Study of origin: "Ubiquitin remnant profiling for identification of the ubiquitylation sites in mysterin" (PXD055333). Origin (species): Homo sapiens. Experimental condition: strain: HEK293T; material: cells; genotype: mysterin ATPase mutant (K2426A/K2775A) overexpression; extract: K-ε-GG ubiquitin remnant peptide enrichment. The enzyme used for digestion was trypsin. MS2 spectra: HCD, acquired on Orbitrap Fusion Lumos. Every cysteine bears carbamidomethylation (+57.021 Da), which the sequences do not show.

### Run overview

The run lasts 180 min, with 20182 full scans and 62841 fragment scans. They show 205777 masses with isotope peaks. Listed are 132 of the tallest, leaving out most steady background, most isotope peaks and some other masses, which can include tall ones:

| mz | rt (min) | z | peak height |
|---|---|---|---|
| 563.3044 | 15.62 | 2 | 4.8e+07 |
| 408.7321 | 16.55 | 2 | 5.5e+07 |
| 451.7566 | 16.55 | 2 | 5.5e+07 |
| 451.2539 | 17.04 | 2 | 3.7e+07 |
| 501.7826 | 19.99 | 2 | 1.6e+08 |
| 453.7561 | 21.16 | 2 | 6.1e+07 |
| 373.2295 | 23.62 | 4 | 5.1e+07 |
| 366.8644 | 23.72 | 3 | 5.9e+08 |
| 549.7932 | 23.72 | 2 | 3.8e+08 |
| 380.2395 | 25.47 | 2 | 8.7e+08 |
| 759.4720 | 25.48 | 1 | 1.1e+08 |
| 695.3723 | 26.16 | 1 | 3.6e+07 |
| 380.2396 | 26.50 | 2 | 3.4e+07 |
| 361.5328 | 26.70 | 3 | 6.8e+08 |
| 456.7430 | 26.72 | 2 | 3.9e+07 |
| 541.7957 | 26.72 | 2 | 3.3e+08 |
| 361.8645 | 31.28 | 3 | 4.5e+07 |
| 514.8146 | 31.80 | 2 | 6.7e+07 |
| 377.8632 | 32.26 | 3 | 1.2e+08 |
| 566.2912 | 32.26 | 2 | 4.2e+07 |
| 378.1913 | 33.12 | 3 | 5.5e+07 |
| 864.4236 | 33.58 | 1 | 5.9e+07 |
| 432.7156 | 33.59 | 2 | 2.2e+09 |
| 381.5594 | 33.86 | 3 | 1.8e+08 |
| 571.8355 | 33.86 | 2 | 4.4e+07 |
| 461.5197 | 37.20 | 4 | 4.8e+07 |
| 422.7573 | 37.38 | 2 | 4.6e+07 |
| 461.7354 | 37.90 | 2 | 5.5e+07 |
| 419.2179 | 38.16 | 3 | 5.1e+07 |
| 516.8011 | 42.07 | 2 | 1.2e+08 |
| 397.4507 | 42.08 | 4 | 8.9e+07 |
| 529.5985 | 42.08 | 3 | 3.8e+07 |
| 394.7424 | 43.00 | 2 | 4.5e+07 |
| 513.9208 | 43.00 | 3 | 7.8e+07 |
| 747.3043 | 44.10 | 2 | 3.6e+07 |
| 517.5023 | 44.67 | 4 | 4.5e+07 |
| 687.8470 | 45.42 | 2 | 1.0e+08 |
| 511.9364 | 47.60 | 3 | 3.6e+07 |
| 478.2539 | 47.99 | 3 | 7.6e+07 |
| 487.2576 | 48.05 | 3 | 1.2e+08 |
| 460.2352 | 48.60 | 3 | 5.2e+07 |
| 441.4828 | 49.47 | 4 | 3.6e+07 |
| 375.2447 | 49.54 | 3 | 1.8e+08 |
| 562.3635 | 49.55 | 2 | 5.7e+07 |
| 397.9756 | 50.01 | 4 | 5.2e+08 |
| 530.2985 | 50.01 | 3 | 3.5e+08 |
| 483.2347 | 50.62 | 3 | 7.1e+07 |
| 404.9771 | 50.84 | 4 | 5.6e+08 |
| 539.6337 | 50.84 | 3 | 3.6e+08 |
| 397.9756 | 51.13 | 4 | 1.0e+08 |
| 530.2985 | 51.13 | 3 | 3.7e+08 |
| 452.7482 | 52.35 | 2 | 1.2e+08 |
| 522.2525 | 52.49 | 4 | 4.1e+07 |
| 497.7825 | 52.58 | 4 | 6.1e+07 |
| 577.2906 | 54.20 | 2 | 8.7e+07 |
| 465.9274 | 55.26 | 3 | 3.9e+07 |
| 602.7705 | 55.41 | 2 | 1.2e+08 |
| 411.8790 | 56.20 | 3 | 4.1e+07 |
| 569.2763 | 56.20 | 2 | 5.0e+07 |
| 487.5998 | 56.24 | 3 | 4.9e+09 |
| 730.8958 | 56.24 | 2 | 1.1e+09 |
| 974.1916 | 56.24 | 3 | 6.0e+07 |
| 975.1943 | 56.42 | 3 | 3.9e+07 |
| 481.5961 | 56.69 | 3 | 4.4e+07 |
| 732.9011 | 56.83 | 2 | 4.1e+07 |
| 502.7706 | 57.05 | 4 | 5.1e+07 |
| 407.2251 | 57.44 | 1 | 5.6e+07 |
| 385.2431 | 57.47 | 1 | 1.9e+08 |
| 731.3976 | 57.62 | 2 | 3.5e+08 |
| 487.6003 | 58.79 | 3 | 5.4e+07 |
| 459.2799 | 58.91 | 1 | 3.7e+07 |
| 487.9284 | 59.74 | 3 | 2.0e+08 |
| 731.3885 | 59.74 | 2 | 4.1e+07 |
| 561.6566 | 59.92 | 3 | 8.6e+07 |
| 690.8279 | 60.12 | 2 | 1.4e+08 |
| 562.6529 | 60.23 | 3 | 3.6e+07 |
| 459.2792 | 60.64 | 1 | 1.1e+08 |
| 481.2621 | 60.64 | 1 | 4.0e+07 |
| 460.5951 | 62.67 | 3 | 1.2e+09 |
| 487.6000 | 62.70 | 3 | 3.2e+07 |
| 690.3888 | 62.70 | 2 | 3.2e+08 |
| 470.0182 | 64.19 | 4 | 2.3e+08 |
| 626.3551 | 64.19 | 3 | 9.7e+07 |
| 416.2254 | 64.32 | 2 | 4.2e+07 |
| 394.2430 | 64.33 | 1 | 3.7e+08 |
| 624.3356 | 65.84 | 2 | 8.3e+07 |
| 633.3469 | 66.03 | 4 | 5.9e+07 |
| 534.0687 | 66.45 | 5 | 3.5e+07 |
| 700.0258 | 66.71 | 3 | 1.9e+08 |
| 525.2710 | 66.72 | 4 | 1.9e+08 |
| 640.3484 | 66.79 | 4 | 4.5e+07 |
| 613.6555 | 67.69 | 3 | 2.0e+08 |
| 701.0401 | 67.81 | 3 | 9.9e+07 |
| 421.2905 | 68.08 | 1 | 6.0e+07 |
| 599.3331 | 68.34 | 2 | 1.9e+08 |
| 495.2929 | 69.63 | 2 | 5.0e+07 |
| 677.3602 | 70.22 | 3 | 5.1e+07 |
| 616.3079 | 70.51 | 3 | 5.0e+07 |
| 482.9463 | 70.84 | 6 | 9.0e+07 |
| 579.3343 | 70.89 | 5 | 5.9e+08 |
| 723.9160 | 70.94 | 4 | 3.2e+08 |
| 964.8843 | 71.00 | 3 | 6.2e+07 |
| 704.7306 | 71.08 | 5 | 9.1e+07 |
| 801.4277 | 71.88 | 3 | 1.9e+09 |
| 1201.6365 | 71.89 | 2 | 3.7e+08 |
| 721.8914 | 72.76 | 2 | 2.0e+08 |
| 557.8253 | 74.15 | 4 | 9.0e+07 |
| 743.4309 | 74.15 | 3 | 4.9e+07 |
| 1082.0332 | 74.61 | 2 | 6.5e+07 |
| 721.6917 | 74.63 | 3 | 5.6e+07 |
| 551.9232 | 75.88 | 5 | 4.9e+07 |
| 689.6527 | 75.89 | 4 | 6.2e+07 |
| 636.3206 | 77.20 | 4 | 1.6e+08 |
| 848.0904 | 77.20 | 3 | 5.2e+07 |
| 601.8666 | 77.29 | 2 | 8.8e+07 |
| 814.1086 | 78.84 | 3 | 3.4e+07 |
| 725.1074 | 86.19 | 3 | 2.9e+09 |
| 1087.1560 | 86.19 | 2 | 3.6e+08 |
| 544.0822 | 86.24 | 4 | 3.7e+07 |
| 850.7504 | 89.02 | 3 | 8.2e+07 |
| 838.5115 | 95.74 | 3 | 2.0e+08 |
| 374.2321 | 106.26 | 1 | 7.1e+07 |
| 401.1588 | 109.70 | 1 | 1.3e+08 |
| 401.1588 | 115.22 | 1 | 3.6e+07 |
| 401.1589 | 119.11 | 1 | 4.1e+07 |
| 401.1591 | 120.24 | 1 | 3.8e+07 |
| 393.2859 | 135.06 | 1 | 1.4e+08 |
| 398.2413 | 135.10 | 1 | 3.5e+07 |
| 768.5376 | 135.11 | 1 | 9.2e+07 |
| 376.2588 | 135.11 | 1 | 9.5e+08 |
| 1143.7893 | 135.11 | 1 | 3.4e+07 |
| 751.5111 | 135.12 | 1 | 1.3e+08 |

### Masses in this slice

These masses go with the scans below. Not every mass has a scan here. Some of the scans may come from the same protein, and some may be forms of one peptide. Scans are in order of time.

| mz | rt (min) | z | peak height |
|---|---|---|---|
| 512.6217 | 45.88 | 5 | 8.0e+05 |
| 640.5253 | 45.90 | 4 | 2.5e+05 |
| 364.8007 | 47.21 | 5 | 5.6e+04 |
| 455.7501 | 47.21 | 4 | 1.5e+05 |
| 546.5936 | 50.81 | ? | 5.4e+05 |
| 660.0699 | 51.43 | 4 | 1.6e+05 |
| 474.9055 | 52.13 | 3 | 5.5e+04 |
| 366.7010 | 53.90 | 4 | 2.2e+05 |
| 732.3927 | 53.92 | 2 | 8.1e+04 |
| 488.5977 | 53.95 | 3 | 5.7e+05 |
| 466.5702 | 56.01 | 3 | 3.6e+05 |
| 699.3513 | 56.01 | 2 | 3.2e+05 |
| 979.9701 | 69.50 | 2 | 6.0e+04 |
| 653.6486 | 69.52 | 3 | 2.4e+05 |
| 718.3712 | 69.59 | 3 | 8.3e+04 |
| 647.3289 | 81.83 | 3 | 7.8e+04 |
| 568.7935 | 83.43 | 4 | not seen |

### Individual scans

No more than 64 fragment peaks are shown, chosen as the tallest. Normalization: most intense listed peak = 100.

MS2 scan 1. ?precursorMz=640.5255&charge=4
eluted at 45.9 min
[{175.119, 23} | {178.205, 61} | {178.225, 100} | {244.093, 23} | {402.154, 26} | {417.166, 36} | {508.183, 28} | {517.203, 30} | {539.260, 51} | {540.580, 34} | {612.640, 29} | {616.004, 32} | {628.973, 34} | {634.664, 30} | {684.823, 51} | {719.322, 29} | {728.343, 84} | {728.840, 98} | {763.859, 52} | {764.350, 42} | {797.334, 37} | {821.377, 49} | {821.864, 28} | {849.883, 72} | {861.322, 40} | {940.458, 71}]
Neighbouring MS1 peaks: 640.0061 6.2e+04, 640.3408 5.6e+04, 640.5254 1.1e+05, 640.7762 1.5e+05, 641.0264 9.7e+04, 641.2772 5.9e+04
Proposed peptide: GM[+15.9949]GGHGYGGAGDASSGFHGGHFVHMR, fairly high, 90%
Protein: Heterogeneous nuclear ribonucleoprotein H3 (HNRNPH3, P31942)
Peak labels:
[{175.119, 23} <y_1> | {178.205, 61} <unknown> | {178.225, 100} <unknown> | {244.093, 23} <internal-AGD> | {402.154, 26} <unknown> | {417.166, 36} <unknown> | {508.183, 28} <b_12-H2O++> | {517.203, 30} <b_12++> | {539.260, 51} <y_9++> | {540.580, 34} <unknown> | {612.640, 29} <unknown> | {616.004, 32} <unknown> | {628.973, 34} <unknown> | {634.664, 30} <unknown> | {684.823, 51} <y_12++> | {719.322, 29} <y_13-H2O++> | {728.343, 84} <y_13++> | {728.840, 98} <y_13++ isotope> | {763.859, 52} <y_14++> | {764.350, 42} <unknown> | {797.334, 37} <b_10-CH4SO> | {821.377, 49} <y_15++> | {821.864, 28} <unknown> | {849.883, 72} <y_16++> | {861.322, 40} <b_10> | {940.458, 71} <y_8>]

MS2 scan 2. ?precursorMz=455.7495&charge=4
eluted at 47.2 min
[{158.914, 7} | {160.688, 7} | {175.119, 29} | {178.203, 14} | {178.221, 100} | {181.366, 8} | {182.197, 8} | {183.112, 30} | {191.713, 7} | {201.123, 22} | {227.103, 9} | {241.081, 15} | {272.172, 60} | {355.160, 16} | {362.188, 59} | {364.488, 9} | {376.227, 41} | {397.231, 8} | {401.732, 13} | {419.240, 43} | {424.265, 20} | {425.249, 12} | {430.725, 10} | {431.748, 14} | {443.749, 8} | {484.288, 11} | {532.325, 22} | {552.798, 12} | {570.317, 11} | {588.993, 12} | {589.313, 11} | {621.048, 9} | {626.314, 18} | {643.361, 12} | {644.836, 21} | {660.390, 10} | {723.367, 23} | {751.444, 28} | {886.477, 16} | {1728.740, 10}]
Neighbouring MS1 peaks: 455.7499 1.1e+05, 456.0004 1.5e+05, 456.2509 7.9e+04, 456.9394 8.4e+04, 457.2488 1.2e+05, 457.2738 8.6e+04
Proposed peptide: ARPVMK[+114.0429]HPEQIFPR, high, 99%
Protein: Small ribosomal subunit protein uS9m (MRPS9, P82933)
Peak labels:
[{158.914, 7} <unknown> | {160.688, 7} <unknown> | {175.119, 29} <y_1> | {178.203, 14} <unknown> | {178.221, 100} <unknown> | {181.366, 8} <unknown> | {182.197, 8} <unknown> | {183.112, 30} <unknown> | {191.713, 7} <unknown> | {201.123, 22} <unknown> | {227.103, 9} <unknown> | {241.081, 15} <unknown> | {272.172, 60} <y_2> | {355.160, 16} <internal-PEQ> | {362.188, 59} <unknown> | {364.488, 9} <unknown> | {376.227, 41} <unknown> | {397.231, 8} <unknown> | {401.732, 13} <unknown> | {419.240, 43} <y_3> | {424.265, 20} <b_4> | {425.249, 12} <unknown> | {430.725, 10} <unknown> | {431.748, 14} <unknown> | {443.749, 8} <y_7++> | {484.288, 11} <unknown> | {532.325, 22} <y_4> | {552.798, 12} <unknown> | {570.317, 11} <unknown> | {588.993, 12} <unknown> | {589.313, 11} <unknown> | {621.048, 9} <unknown> | {626.314, 18} <unknown> | {643.361, 12} <y_5-NH3> | {644.836, 21} <b_10++> | {660.390, 10} <y_5> | {723.367, 23} <unknown> | {751.444, 28} <unknown> | {886.477, 16} <y_7> | {1728.740, 10} <unknown>]

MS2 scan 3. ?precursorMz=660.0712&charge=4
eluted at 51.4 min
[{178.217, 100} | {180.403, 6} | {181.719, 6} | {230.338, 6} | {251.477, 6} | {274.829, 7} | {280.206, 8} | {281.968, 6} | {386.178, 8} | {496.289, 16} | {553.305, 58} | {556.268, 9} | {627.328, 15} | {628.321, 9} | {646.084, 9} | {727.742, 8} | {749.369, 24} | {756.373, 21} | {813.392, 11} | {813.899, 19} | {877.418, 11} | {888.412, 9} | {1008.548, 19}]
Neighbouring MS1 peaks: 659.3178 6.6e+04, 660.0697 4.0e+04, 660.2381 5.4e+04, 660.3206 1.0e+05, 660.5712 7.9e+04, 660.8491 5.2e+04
Proposed peptide: RPLEMEQQQAYRPEMK[+114.0429]TEMK, medium, 65%; else RPLEMEQQQAYRPEMKTEMK[+114.0429], very low, 25%
Positional isomers that this scan does not fully resolve.
Protein: Heterogeneous nuclear ribonucleoprotein U-like protein 1 (HNRNPUL1, Q9BUJ2)
Peak labels (best match):
[{178.217, 100} <unknown> | {180.403, 6} <unknown> | {181.719, 6} <unknown> | {230.338, 6} <unknown> | {251.477, 6} <unknown> | {274.829, 7} <unknown> | {280.206, 8} <unknown> | {281.968, 6} <unknown> | {386.178, 8} <unknown> | {496.289, 16} <b_4> | {553.305, 58} <unknown> | {556.268, 9} <unknown> | {627.328, 15} <b_5> | {628.321, 9} <unknown> | {646.084, 9} <unknown> | {727.742, 8} <unknown> | {749.369, 24} <y_11++> | {756.373, 21} <b_6> | {813.392, 11} <y_12++> | {813.899, 19} <y_12++ isotope> | {877.418, 11} <y_13++> | {888.412, 9} <unknown> | {1008.548, 19} <unknown>]

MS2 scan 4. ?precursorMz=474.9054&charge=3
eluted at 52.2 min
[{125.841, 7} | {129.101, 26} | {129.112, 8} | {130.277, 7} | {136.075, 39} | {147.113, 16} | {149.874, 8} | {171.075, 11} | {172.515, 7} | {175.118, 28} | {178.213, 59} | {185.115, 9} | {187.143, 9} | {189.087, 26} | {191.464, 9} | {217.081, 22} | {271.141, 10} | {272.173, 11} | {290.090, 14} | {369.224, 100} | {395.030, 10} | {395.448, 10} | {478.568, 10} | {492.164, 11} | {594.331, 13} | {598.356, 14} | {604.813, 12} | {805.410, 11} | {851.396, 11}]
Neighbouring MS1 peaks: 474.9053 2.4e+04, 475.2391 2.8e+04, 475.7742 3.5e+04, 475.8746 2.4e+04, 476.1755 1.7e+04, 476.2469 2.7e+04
Proposed peptide: SEIK[+114.0429]GFYDPPR, high, 99%
Protein: Heterogeneous nuclear ribonucleoprotein H3 (HNRNPH3, P31942)
Peak labels:
[{125.841, 7} <unknown> | {129.101, 26} <unknown> | {129.112, 8} <Imm-R> | {130.277, 7} <unknown> | {136.075, 39} <Imm-Y> | {147.113, 16} <unknown> | {149.874, 8} <unknown> | {171.075, 11} <unknown> | {172.515, 7} <unknown> | {175.118, 28} <y_1> | {178.213, 59} <unknown> | {185.115, 9} <y_3++> | {187.143, 9} <unknown> | {189.087, 26} <a_2> | {191.464, 9} <unknown> | {217.081, 22} <b_2> | {271.141, 10} <unknown> | {272.173, 11} <y_2> | {290.090, 14} <unknown> | {369.224, 100} <y_3> | {395.030, 10} <unknown> | {395.448, 10} <unknown> | {478.568, 10} <unknown> | {492.164, 11} <unknown> | {594.331, 13} <unknown> | {598.356, 14} <unknown> | {604.813, 12} <unknown> | {805.410, 11} <unknown> | {851.396, 11} <y_7>]

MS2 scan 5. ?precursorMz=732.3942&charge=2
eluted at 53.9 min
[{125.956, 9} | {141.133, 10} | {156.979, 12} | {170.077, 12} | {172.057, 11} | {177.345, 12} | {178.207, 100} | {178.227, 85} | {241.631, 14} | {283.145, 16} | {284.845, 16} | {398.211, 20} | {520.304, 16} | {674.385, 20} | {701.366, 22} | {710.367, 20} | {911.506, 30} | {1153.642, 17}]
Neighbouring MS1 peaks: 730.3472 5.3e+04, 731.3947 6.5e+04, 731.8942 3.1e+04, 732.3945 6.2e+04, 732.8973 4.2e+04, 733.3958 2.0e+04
Proposed peptide: YFK[+114.0429]GLMLVHNK, fairly high, 90%
Protein: Glucosamine-6-phosphate deaminase 1 (GNPDA1, P46926)
Peak labels:
[{125.956, 9} <unknown> | {141.133, 10} <unknown> | {156.979, 12} <unknown> | {170.077, 12} <unknown> | {172.057, 11} <unknown> | {177.345, 12} <unknown> | {178.207, 100} <unknown> | {178.227, 85} <unknown> | {241.631, 14} <unknown> | {283.145, 16} <a_2> | {284.845, 16} <unknown> | {398.211, 20} <y_3> | {520.304, 16} <unknown> | {674.385, 20} <unknown> | {701.366, 22} <unknown> | {710.367, 20} <unknown> | {911.506, 30} <y_8> | {1153.642, 17} <y_9>]

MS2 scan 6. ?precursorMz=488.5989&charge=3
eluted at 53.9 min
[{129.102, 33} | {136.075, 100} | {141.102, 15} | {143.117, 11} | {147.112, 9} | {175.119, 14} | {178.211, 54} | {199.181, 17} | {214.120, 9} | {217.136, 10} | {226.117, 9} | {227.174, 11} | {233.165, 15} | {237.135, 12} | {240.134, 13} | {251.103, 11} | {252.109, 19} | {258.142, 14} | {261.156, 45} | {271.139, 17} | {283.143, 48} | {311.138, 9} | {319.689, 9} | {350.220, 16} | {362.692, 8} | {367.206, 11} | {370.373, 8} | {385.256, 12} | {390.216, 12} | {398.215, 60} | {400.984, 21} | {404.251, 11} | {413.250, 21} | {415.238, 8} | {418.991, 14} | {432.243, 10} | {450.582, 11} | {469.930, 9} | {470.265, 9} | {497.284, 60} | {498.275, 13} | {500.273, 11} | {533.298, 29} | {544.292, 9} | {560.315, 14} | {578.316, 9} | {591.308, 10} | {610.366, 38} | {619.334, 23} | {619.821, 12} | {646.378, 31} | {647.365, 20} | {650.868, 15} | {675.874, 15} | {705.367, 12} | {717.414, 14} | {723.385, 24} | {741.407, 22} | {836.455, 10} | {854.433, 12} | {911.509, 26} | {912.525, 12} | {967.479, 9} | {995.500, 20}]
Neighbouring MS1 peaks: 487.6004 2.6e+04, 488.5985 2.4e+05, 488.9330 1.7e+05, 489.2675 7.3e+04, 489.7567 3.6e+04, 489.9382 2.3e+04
Proposed peptide: YFK[+114.0429]GLMLVHNK, high, 99%
Protein: Glucosamine-6-phosphate deaminase 1 (GNPDA1, P46926)
Peak labels:
[{129.102, 33} <y_1-H2O> | {136.075, 100} <Imm-Y> | {141.102, 15} <unknown> | {143.117, 11} <unknown> | {147.112, 9} <y_1> | {175.119, 14} <unknown> | {178.211, 54} <unknown> | {199.181, 17} <unknown> | {214.120, 9} <unknown> | {217.136, 10} <unknown> | {226.117, 9} <unknown> | {227.174, 11} <unknown> | {233.165, 15} <unknown> | {237.135, 12} <internal-VH> | {240.134, 13} <unknown> | {251.103, 11} <unknown> | {252.109, 19} <internal-HN> | {258.142, 14} <unknown> | {261.156, 45} <y_2> | {271.139, 17} <unknown> | {283.143, 48} <a_2> | {311.138, 9} <b_2> | {319.689, 9} <unknown> | {350.220, 16} <internal-LVH> | {362.692, 8} <y_6-NH3++> | {367.206, 11} <unknown> | {370.373, 8} <unknown> | {385.256, 12} <unknown> | {390.216, 12} <internal-FK[+114.0429]> | {398.215, 60} <y_3> | {400.984, 21} <unknown> | {404.251, 11} <unknown> | {413.250, 21} <internal-K[+114.0429]GL> | {415.238, 8} <internal-GLML> | {418.991, 14} <unknown> | {432.243, 10} <unknown> | {450.582, 11} <unknown> | {469.930, 9} <unknown> | {470.265, 9} <unknown> | {497.284, 60} <y_4> | {498.275, 13} <unknown> | {500.273, 11} <unknown> | {533.298, 29} <unknown> | {544.292, 9} <internal-K[+114.0429]GLM> | {560.315, 14} <internal-FK[+114.0429]GL> | {578.316, 9} <unknown> | {591.308, 10} <unknown> | {610.366, 38} <y_5> | {619.334, 23} <unknown> | {619.821, 12} <unknown> | {646.378, 31} <unknown> | {647.365, 20} <unknown> | {650.868, 15} <y_10++> | {675.874, 15} <unknown> | {705.367, 12} <b_5-H2O> | {717.414, 14} <unknown> | {723.385, 24} <b_5> | {741.407, 22} <y_6> | {836.455, 10} <unknown> | {854.433, 12} <b_6> | {911.509, 26} <y_8> | {912.525, 12} <unknown> | {967.479, 9} <unknown> | {995.500, 20} <unknown>]

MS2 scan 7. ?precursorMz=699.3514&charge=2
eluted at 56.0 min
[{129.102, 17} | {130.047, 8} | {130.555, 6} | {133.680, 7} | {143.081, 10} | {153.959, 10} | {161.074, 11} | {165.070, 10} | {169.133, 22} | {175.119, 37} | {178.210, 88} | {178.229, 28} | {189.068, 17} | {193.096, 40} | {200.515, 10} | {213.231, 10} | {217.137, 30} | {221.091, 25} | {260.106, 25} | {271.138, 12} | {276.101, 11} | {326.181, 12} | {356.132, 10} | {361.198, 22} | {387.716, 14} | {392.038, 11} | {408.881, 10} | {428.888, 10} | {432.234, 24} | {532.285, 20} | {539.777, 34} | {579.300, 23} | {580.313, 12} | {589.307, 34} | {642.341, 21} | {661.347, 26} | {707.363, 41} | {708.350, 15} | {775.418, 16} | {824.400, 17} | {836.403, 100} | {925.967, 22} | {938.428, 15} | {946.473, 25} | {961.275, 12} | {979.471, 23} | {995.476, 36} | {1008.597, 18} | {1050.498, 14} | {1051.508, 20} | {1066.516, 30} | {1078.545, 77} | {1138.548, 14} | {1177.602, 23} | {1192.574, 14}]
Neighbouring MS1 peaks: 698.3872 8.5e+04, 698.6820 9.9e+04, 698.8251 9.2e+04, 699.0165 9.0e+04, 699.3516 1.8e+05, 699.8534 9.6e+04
Proposed peptide: GYVK[+114.0429]EQFAWR, high, 99%
Protein: Small ribosomal subunit protein eS10 (RPS10, P46783)
Peak labels:
[{129.102, 17} <unknown> | {130.047, 8} <unknown> | {130.555, 6} <unknown> | {133.680, 7} <unknown> | {143.081, 10} <unknown> | {153.959, 10} <unknown> | {161.074, 11} <unknown> | {165.070, 10} <unknown> | {169.133, 22} <unknown> | {175.119, 37} <y_1> | {178.210, 88} <unknown> | {178.229, 28} <unknown> | {189.068, 17} <unknown> | {193.096, 40} <a_2> | {200.515, 10} <unknown> | {213.231, 10} <unknown> | {217.137, 30} <unknown> | {221.091, 25} <b_2> | {260.106, 25} <unknown> | {271.138, 12} <unknown> | {276.101, 11} <unknown> | {326.181, 12} <unknown> | {356.132, 10} <unknown> | {361.198, 22} <y_2> | {387.716, 14} <unknown> | {392.038, 11} <unknown> | {408.881, 10} <unknown> | {428.888, 10} <unknown> | {432.234, 24} <y_3> | {532.285, 20} <unknown> | {539.777, 34} <y_7++> | {579.300, 23} <y_4> | {580.313, 12} <y_8-H2O++> | {589.307, 34} <y_8++> | {642.341, 21} <unknown> | {661.347, 26} <unknown> | {707.363, 41} <y_5> | {708.350, 15} <unknown> | {775.418, 16} <unknown> | {824.400, 17} <unknown> | {836.403, 100} <y_6> | {925.967, 22} <unknown> | {938.428, 15} <unknown> | {946.473, 25} <unknown> | {961.275, 12} <unknown> | {979.471, 23} <unknown> | {995.476, 36} <unknown> | {1008.597, 18} <unknown> | {1050.498, 14} <unknown> | {1051.508, 20} <unknown> | {1066.516, 30} <unknown> | {1078.545, 77} <y_7> | {1138.548, 14} <unknown> | {1177.602, 23} <y_8> | {1192.574, 14} <unknown>]

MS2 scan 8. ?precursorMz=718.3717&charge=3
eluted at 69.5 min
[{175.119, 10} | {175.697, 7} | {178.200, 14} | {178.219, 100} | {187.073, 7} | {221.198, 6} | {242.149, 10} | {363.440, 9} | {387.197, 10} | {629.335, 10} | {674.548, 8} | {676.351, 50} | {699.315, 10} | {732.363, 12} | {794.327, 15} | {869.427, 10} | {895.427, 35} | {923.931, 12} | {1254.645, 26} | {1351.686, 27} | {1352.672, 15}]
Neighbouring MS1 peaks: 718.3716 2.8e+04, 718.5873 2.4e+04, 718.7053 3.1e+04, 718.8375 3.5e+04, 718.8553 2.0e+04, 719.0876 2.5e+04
Proposed peptide: QGAPTSFLPPEASQLK[+114.0429]PDR, fairly high, 90%
Protein: Heterogeneous nuclear ribonucleoprotein U-like protein 1 (HNRNPUL1, Q9BUJ2)
Peak labels:
[{175.119, 10} <y_1> | {175.697, 7} <unknown> | {178.200, 14} <unknown> | {178.219, 100} <unknown> | {187.073, 7} <unknown> | {221.198, 6} <unknown> | {242.149, 10} <unknown> | {363.440, 9} <unknown> | {387.197, 10} <y_3> | {629.335, 10} <y_4> | {674.548, 8} <unknown> | {676.351, 50} <y_11++> | {699.315, 10} <unknown> | {732.363, 12} <unknown> | {794.327, 15} <unknown> | {869.427, 10} <unknown> | {895.427, 35} <unknown> | {923.931, 12} <unknown> | {1254.645, 26} <y_10> | {1351.686, 27} <y_11> | {1352.672, 15} <unknown>]

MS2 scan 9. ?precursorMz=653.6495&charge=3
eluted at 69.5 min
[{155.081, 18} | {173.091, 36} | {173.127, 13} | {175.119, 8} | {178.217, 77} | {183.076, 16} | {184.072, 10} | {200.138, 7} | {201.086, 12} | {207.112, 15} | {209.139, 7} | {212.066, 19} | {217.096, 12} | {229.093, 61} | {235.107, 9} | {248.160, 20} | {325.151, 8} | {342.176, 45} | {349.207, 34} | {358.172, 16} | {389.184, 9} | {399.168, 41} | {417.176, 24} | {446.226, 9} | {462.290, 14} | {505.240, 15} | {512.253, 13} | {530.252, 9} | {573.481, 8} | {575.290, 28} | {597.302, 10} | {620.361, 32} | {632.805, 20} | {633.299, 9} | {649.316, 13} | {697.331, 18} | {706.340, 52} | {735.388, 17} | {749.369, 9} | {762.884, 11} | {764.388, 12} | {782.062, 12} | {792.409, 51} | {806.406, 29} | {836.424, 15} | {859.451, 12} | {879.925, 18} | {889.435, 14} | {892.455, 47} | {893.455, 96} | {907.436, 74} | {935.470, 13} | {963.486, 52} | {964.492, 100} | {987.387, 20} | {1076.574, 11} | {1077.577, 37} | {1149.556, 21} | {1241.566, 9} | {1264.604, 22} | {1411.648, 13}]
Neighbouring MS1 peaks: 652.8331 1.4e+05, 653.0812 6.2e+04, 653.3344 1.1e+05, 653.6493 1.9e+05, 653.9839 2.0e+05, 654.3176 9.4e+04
Proposed peptide: EAFSLFDK[+114.0429]DGDGTITTK, high, 99%
Protein: Calmodulin-1 (CALM1, P0DP23)
Peak labels:
[{155.081, 18} <unknown> | {173.091, 36} <a_2> | {173.127, 13} <unknown> | {175.119, 8} <unknown> | {178.217, 77} <unknown> | {183.076, 16} <b_2-H2O> | {184.072, 10} <unknown> | {200.138, 7} <unknown> | {201.086, 12} <b_2> | {207.112, 15} <unknown> | {209.139, 7} <unknown> | {212.066, 19} <unknown> | {217.096, 12} <unknown> | {229.093, 61} <unknown> | {235.107, 9} <unknown> | {248.160, 20} <y_2> | {325.151, 8} <unknown> | {342.176, 45} <unknown> | {349.207, 34} <y_3> | {358.172, 16} <unknown> | {389.184, 9} <unknown> | {399.168, 41} <unknown> | {417.176, 24} <b_4-H2O> | {446.226, 9} <unknown> | {462.290, 14} <y_4> | {505.240, 15} <internal-FDK[+114.0429]> | {512.253, 13} <unknown> | {530.252, 9} <b_5-H2O> | {573.481, 8} <unknown> | {575.290, 28} <y_10++> | {597.302, 10} <unknown> | {620.361, 32} <y_6> | {632.805, 20} <y_11++> | {633.299, 9} <unknown> | {649.316, 13} <unknown> | {697.331, 18} <y_12-H2O++> | {706.340, 52} <y_12++> | {735.388, 17} <y_7> | {749.369, 9} <unknown> | {762.884, 11} <y_13++> | {764.388, 12} <unknown> | {782.062, 12} <unknown> | {792.409, 51} <y_8> | {806.406, 29} <y_14++> | {836.424, 15} <unknown> | {859.451, 12} <unknown> | {879.925, 18} <y_15++> | {889.435, 14} <y_9-H2O> | {892.455, 47} <unknown> | {893.455, 96} <unknown> | {907.436, 74} <y_9> | {935.470, 13} <unknown> | {963.486, 52} <unknown> | {964.492, 100} <unknown> | {987.387, 20} <unknown> | {1076.574, 11} <unknown> | {1077.577, 37} <unknown> | {1149.556, 21} <y_10> | {1241.566, 9} <unknown> | {1264.604, 22} <y_11> | {1411.648, 13} <y_12>]

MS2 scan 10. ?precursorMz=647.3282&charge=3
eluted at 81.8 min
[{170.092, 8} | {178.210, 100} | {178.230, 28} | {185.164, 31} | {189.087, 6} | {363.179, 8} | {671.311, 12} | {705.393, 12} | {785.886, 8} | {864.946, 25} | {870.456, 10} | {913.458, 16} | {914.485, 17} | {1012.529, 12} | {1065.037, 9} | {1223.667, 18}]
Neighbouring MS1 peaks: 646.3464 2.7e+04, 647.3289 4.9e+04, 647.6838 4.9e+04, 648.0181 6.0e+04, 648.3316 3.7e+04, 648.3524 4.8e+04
Proposed peptide: SPQQVMGSLVK[+114.0429]DYFAR, low, 60%; else none of these, low, 40%
Protein: Nuclear prelamin A recognition factor (NARF, Q9UHQ1), if the peptide is right
Peak labels:
[{170.092, 8} <unknown> | {178.210, 100} <unknown> | {178.230, 28} <unknown> | {185.164, 31} <unknown> | {189.087, 6} <unknown> | {363.179, 8} <unknown> | {671.311, 12} <b_6> | {705.393, 12} <unknown> | {785.886, 8} <unknown> | {864.946, 25} <unknown> | {870.456, 10} <unknown> | {913.458, 16} <y_6> | {914.485, 17} <unknown> | {1012.529, 12} <y_7> | {1065.037, 9} <unknown> | {1223.667, 18} <unknown>]

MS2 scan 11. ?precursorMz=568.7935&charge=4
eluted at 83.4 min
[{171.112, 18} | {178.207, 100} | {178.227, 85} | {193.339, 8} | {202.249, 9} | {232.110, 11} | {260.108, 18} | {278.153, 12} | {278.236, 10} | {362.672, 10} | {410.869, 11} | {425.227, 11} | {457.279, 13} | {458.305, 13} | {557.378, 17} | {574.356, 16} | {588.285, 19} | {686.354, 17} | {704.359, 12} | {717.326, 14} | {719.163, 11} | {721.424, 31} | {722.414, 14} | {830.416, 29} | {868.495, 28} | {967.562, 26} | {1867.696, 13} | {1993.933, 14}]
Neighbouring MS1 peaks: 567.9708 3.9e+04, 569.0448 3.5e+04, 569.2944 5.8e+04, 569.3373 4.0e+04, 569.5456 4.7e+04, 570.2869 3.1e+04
Proposed peptide: K[+114.0429]TLALDKTEQEALEYFMK, medium, 80%; else KTLALDK[+114.0429]TEQEALEYFMK, very low, 10%
Positional isomers that this scan does not fully resolve.
Protein: Phosphatidylinositol 4,5-bisphosphate 3-kinase catalytic subunit alpha isoform (PIK3CA, P42336)
Peak labels (best match):
[{171.112, 18} <unknown> | {178.207, 100} <unknown> | {178.227, 85} <unknown> | {193.339, 8} <unknown> | {202.249, 9} <unknown> | {232.110, 11} <unknown> | {260.108, 18} <unknown> | {278.153, 12} <y_2> | {278.236, 10} <unknown> | {362.672, 10} <unknown> | {410.869, 11} <unknown> | {425.227, 11} <y_3> | {457.279, 13} <b_3> | {458.305, 13} <unknown> | {557.378, 17} <unknown> | {574.356, 16} <unknown> | {588.285, 19} <y_4> | {686.354, 17} <b_11++> | {704.359, 12} <unknown> | {717.326, 14} <y_5> | {719.163, 11} <unknown> | {721.424, 31} <unknown> | {722.414, 14} <unknown> | {830.416, 29} <y_6> | {868.495, 28} <unknown> | {967.562, 26} <b_8-H2O> | {1867.696, 13} <unknown> | {1993.933, 14} <unknown>]

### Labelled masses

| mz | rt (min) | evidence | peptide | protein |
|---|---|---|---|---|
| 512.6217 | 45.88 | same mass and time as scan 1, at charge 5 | GM[+15.9949]GGHGYGGAGDASSGFHGGHFVHMR | HNRNPH3 |
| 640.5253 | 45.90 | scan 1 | GM[+15.9949]GGHGYGGAGDASSGFHGGHFVHMR | HNRNPH3 |
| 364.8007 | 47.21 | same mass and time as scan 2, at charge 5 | ARPVMK[+114.0429]HPEQIFPR | MRPS9 |
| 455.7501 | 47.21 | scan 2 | ARPVMK[+114.0429]HPEQIFPR | MRPS9 |
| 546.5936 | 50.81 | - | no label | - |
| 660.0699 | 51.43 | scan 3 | RPLEMEQQQAYRPEMK[+114.0429]TEMK (site uncertain) | HNRNPUL1 |
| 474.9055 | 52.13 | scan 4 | SEIK[+114.0429]GFYDPPR | HNRNPH3 |
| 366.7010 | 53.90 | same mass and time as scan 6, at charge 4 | YFK[+114.0429]GLMLVHNK | GNPDA1 |
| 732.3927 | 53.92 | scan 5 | YFK[+114.0429]GLMLVHNK | GNPDA1 |
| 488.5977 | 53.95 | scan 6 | YFK[+114.0429]GLMLVHNK | GNPDA1 |
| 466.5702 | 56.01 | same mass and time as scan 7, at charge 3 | GYVK[+114.0429]EQFAWR | RPS10 |
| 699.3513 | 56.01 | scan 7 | GYVK[+114.0429]EQFAWR | RPS10 |
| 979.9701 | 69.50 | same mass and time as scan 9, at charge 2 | EAFSLFDK[+114.0429]DGDGTITTK | CALM1 |
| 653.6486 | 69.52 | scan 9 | EAFSLFDK[+114.0429]DGDGTITTK | CALM1 |
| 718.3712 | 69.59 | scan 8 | QGAPTSFLPPEASQLK[+114.0429]PDR | HNRNPUL1 |
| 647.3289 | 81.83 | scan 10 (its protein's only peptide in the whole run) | SPQQVMGSLVK[+114.0429]DYFAR (uncertain) | NARF, if the peptide is right (rests on one peptide) |
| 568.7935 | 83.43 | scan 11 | K[+114.0429]TLALDKTEQEALEYFMK (site uncertain) | PIK3CA |

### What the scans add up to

- Scans 1 and 4: 2 peptides of Heterogeneous nuclear ribonucleoprotein H3 (HNRNPH3, P31942). These scans cover residues 94-104 and 175-200 of its 346 residues.
- Scans 3 and 8: 2 peptides of Heterogeneous nuclear ribonucleoprotein U-like protein 1 (HNRNPUL1, Q9BUJ2). These scans cover residues 127-165 of its 856 residues.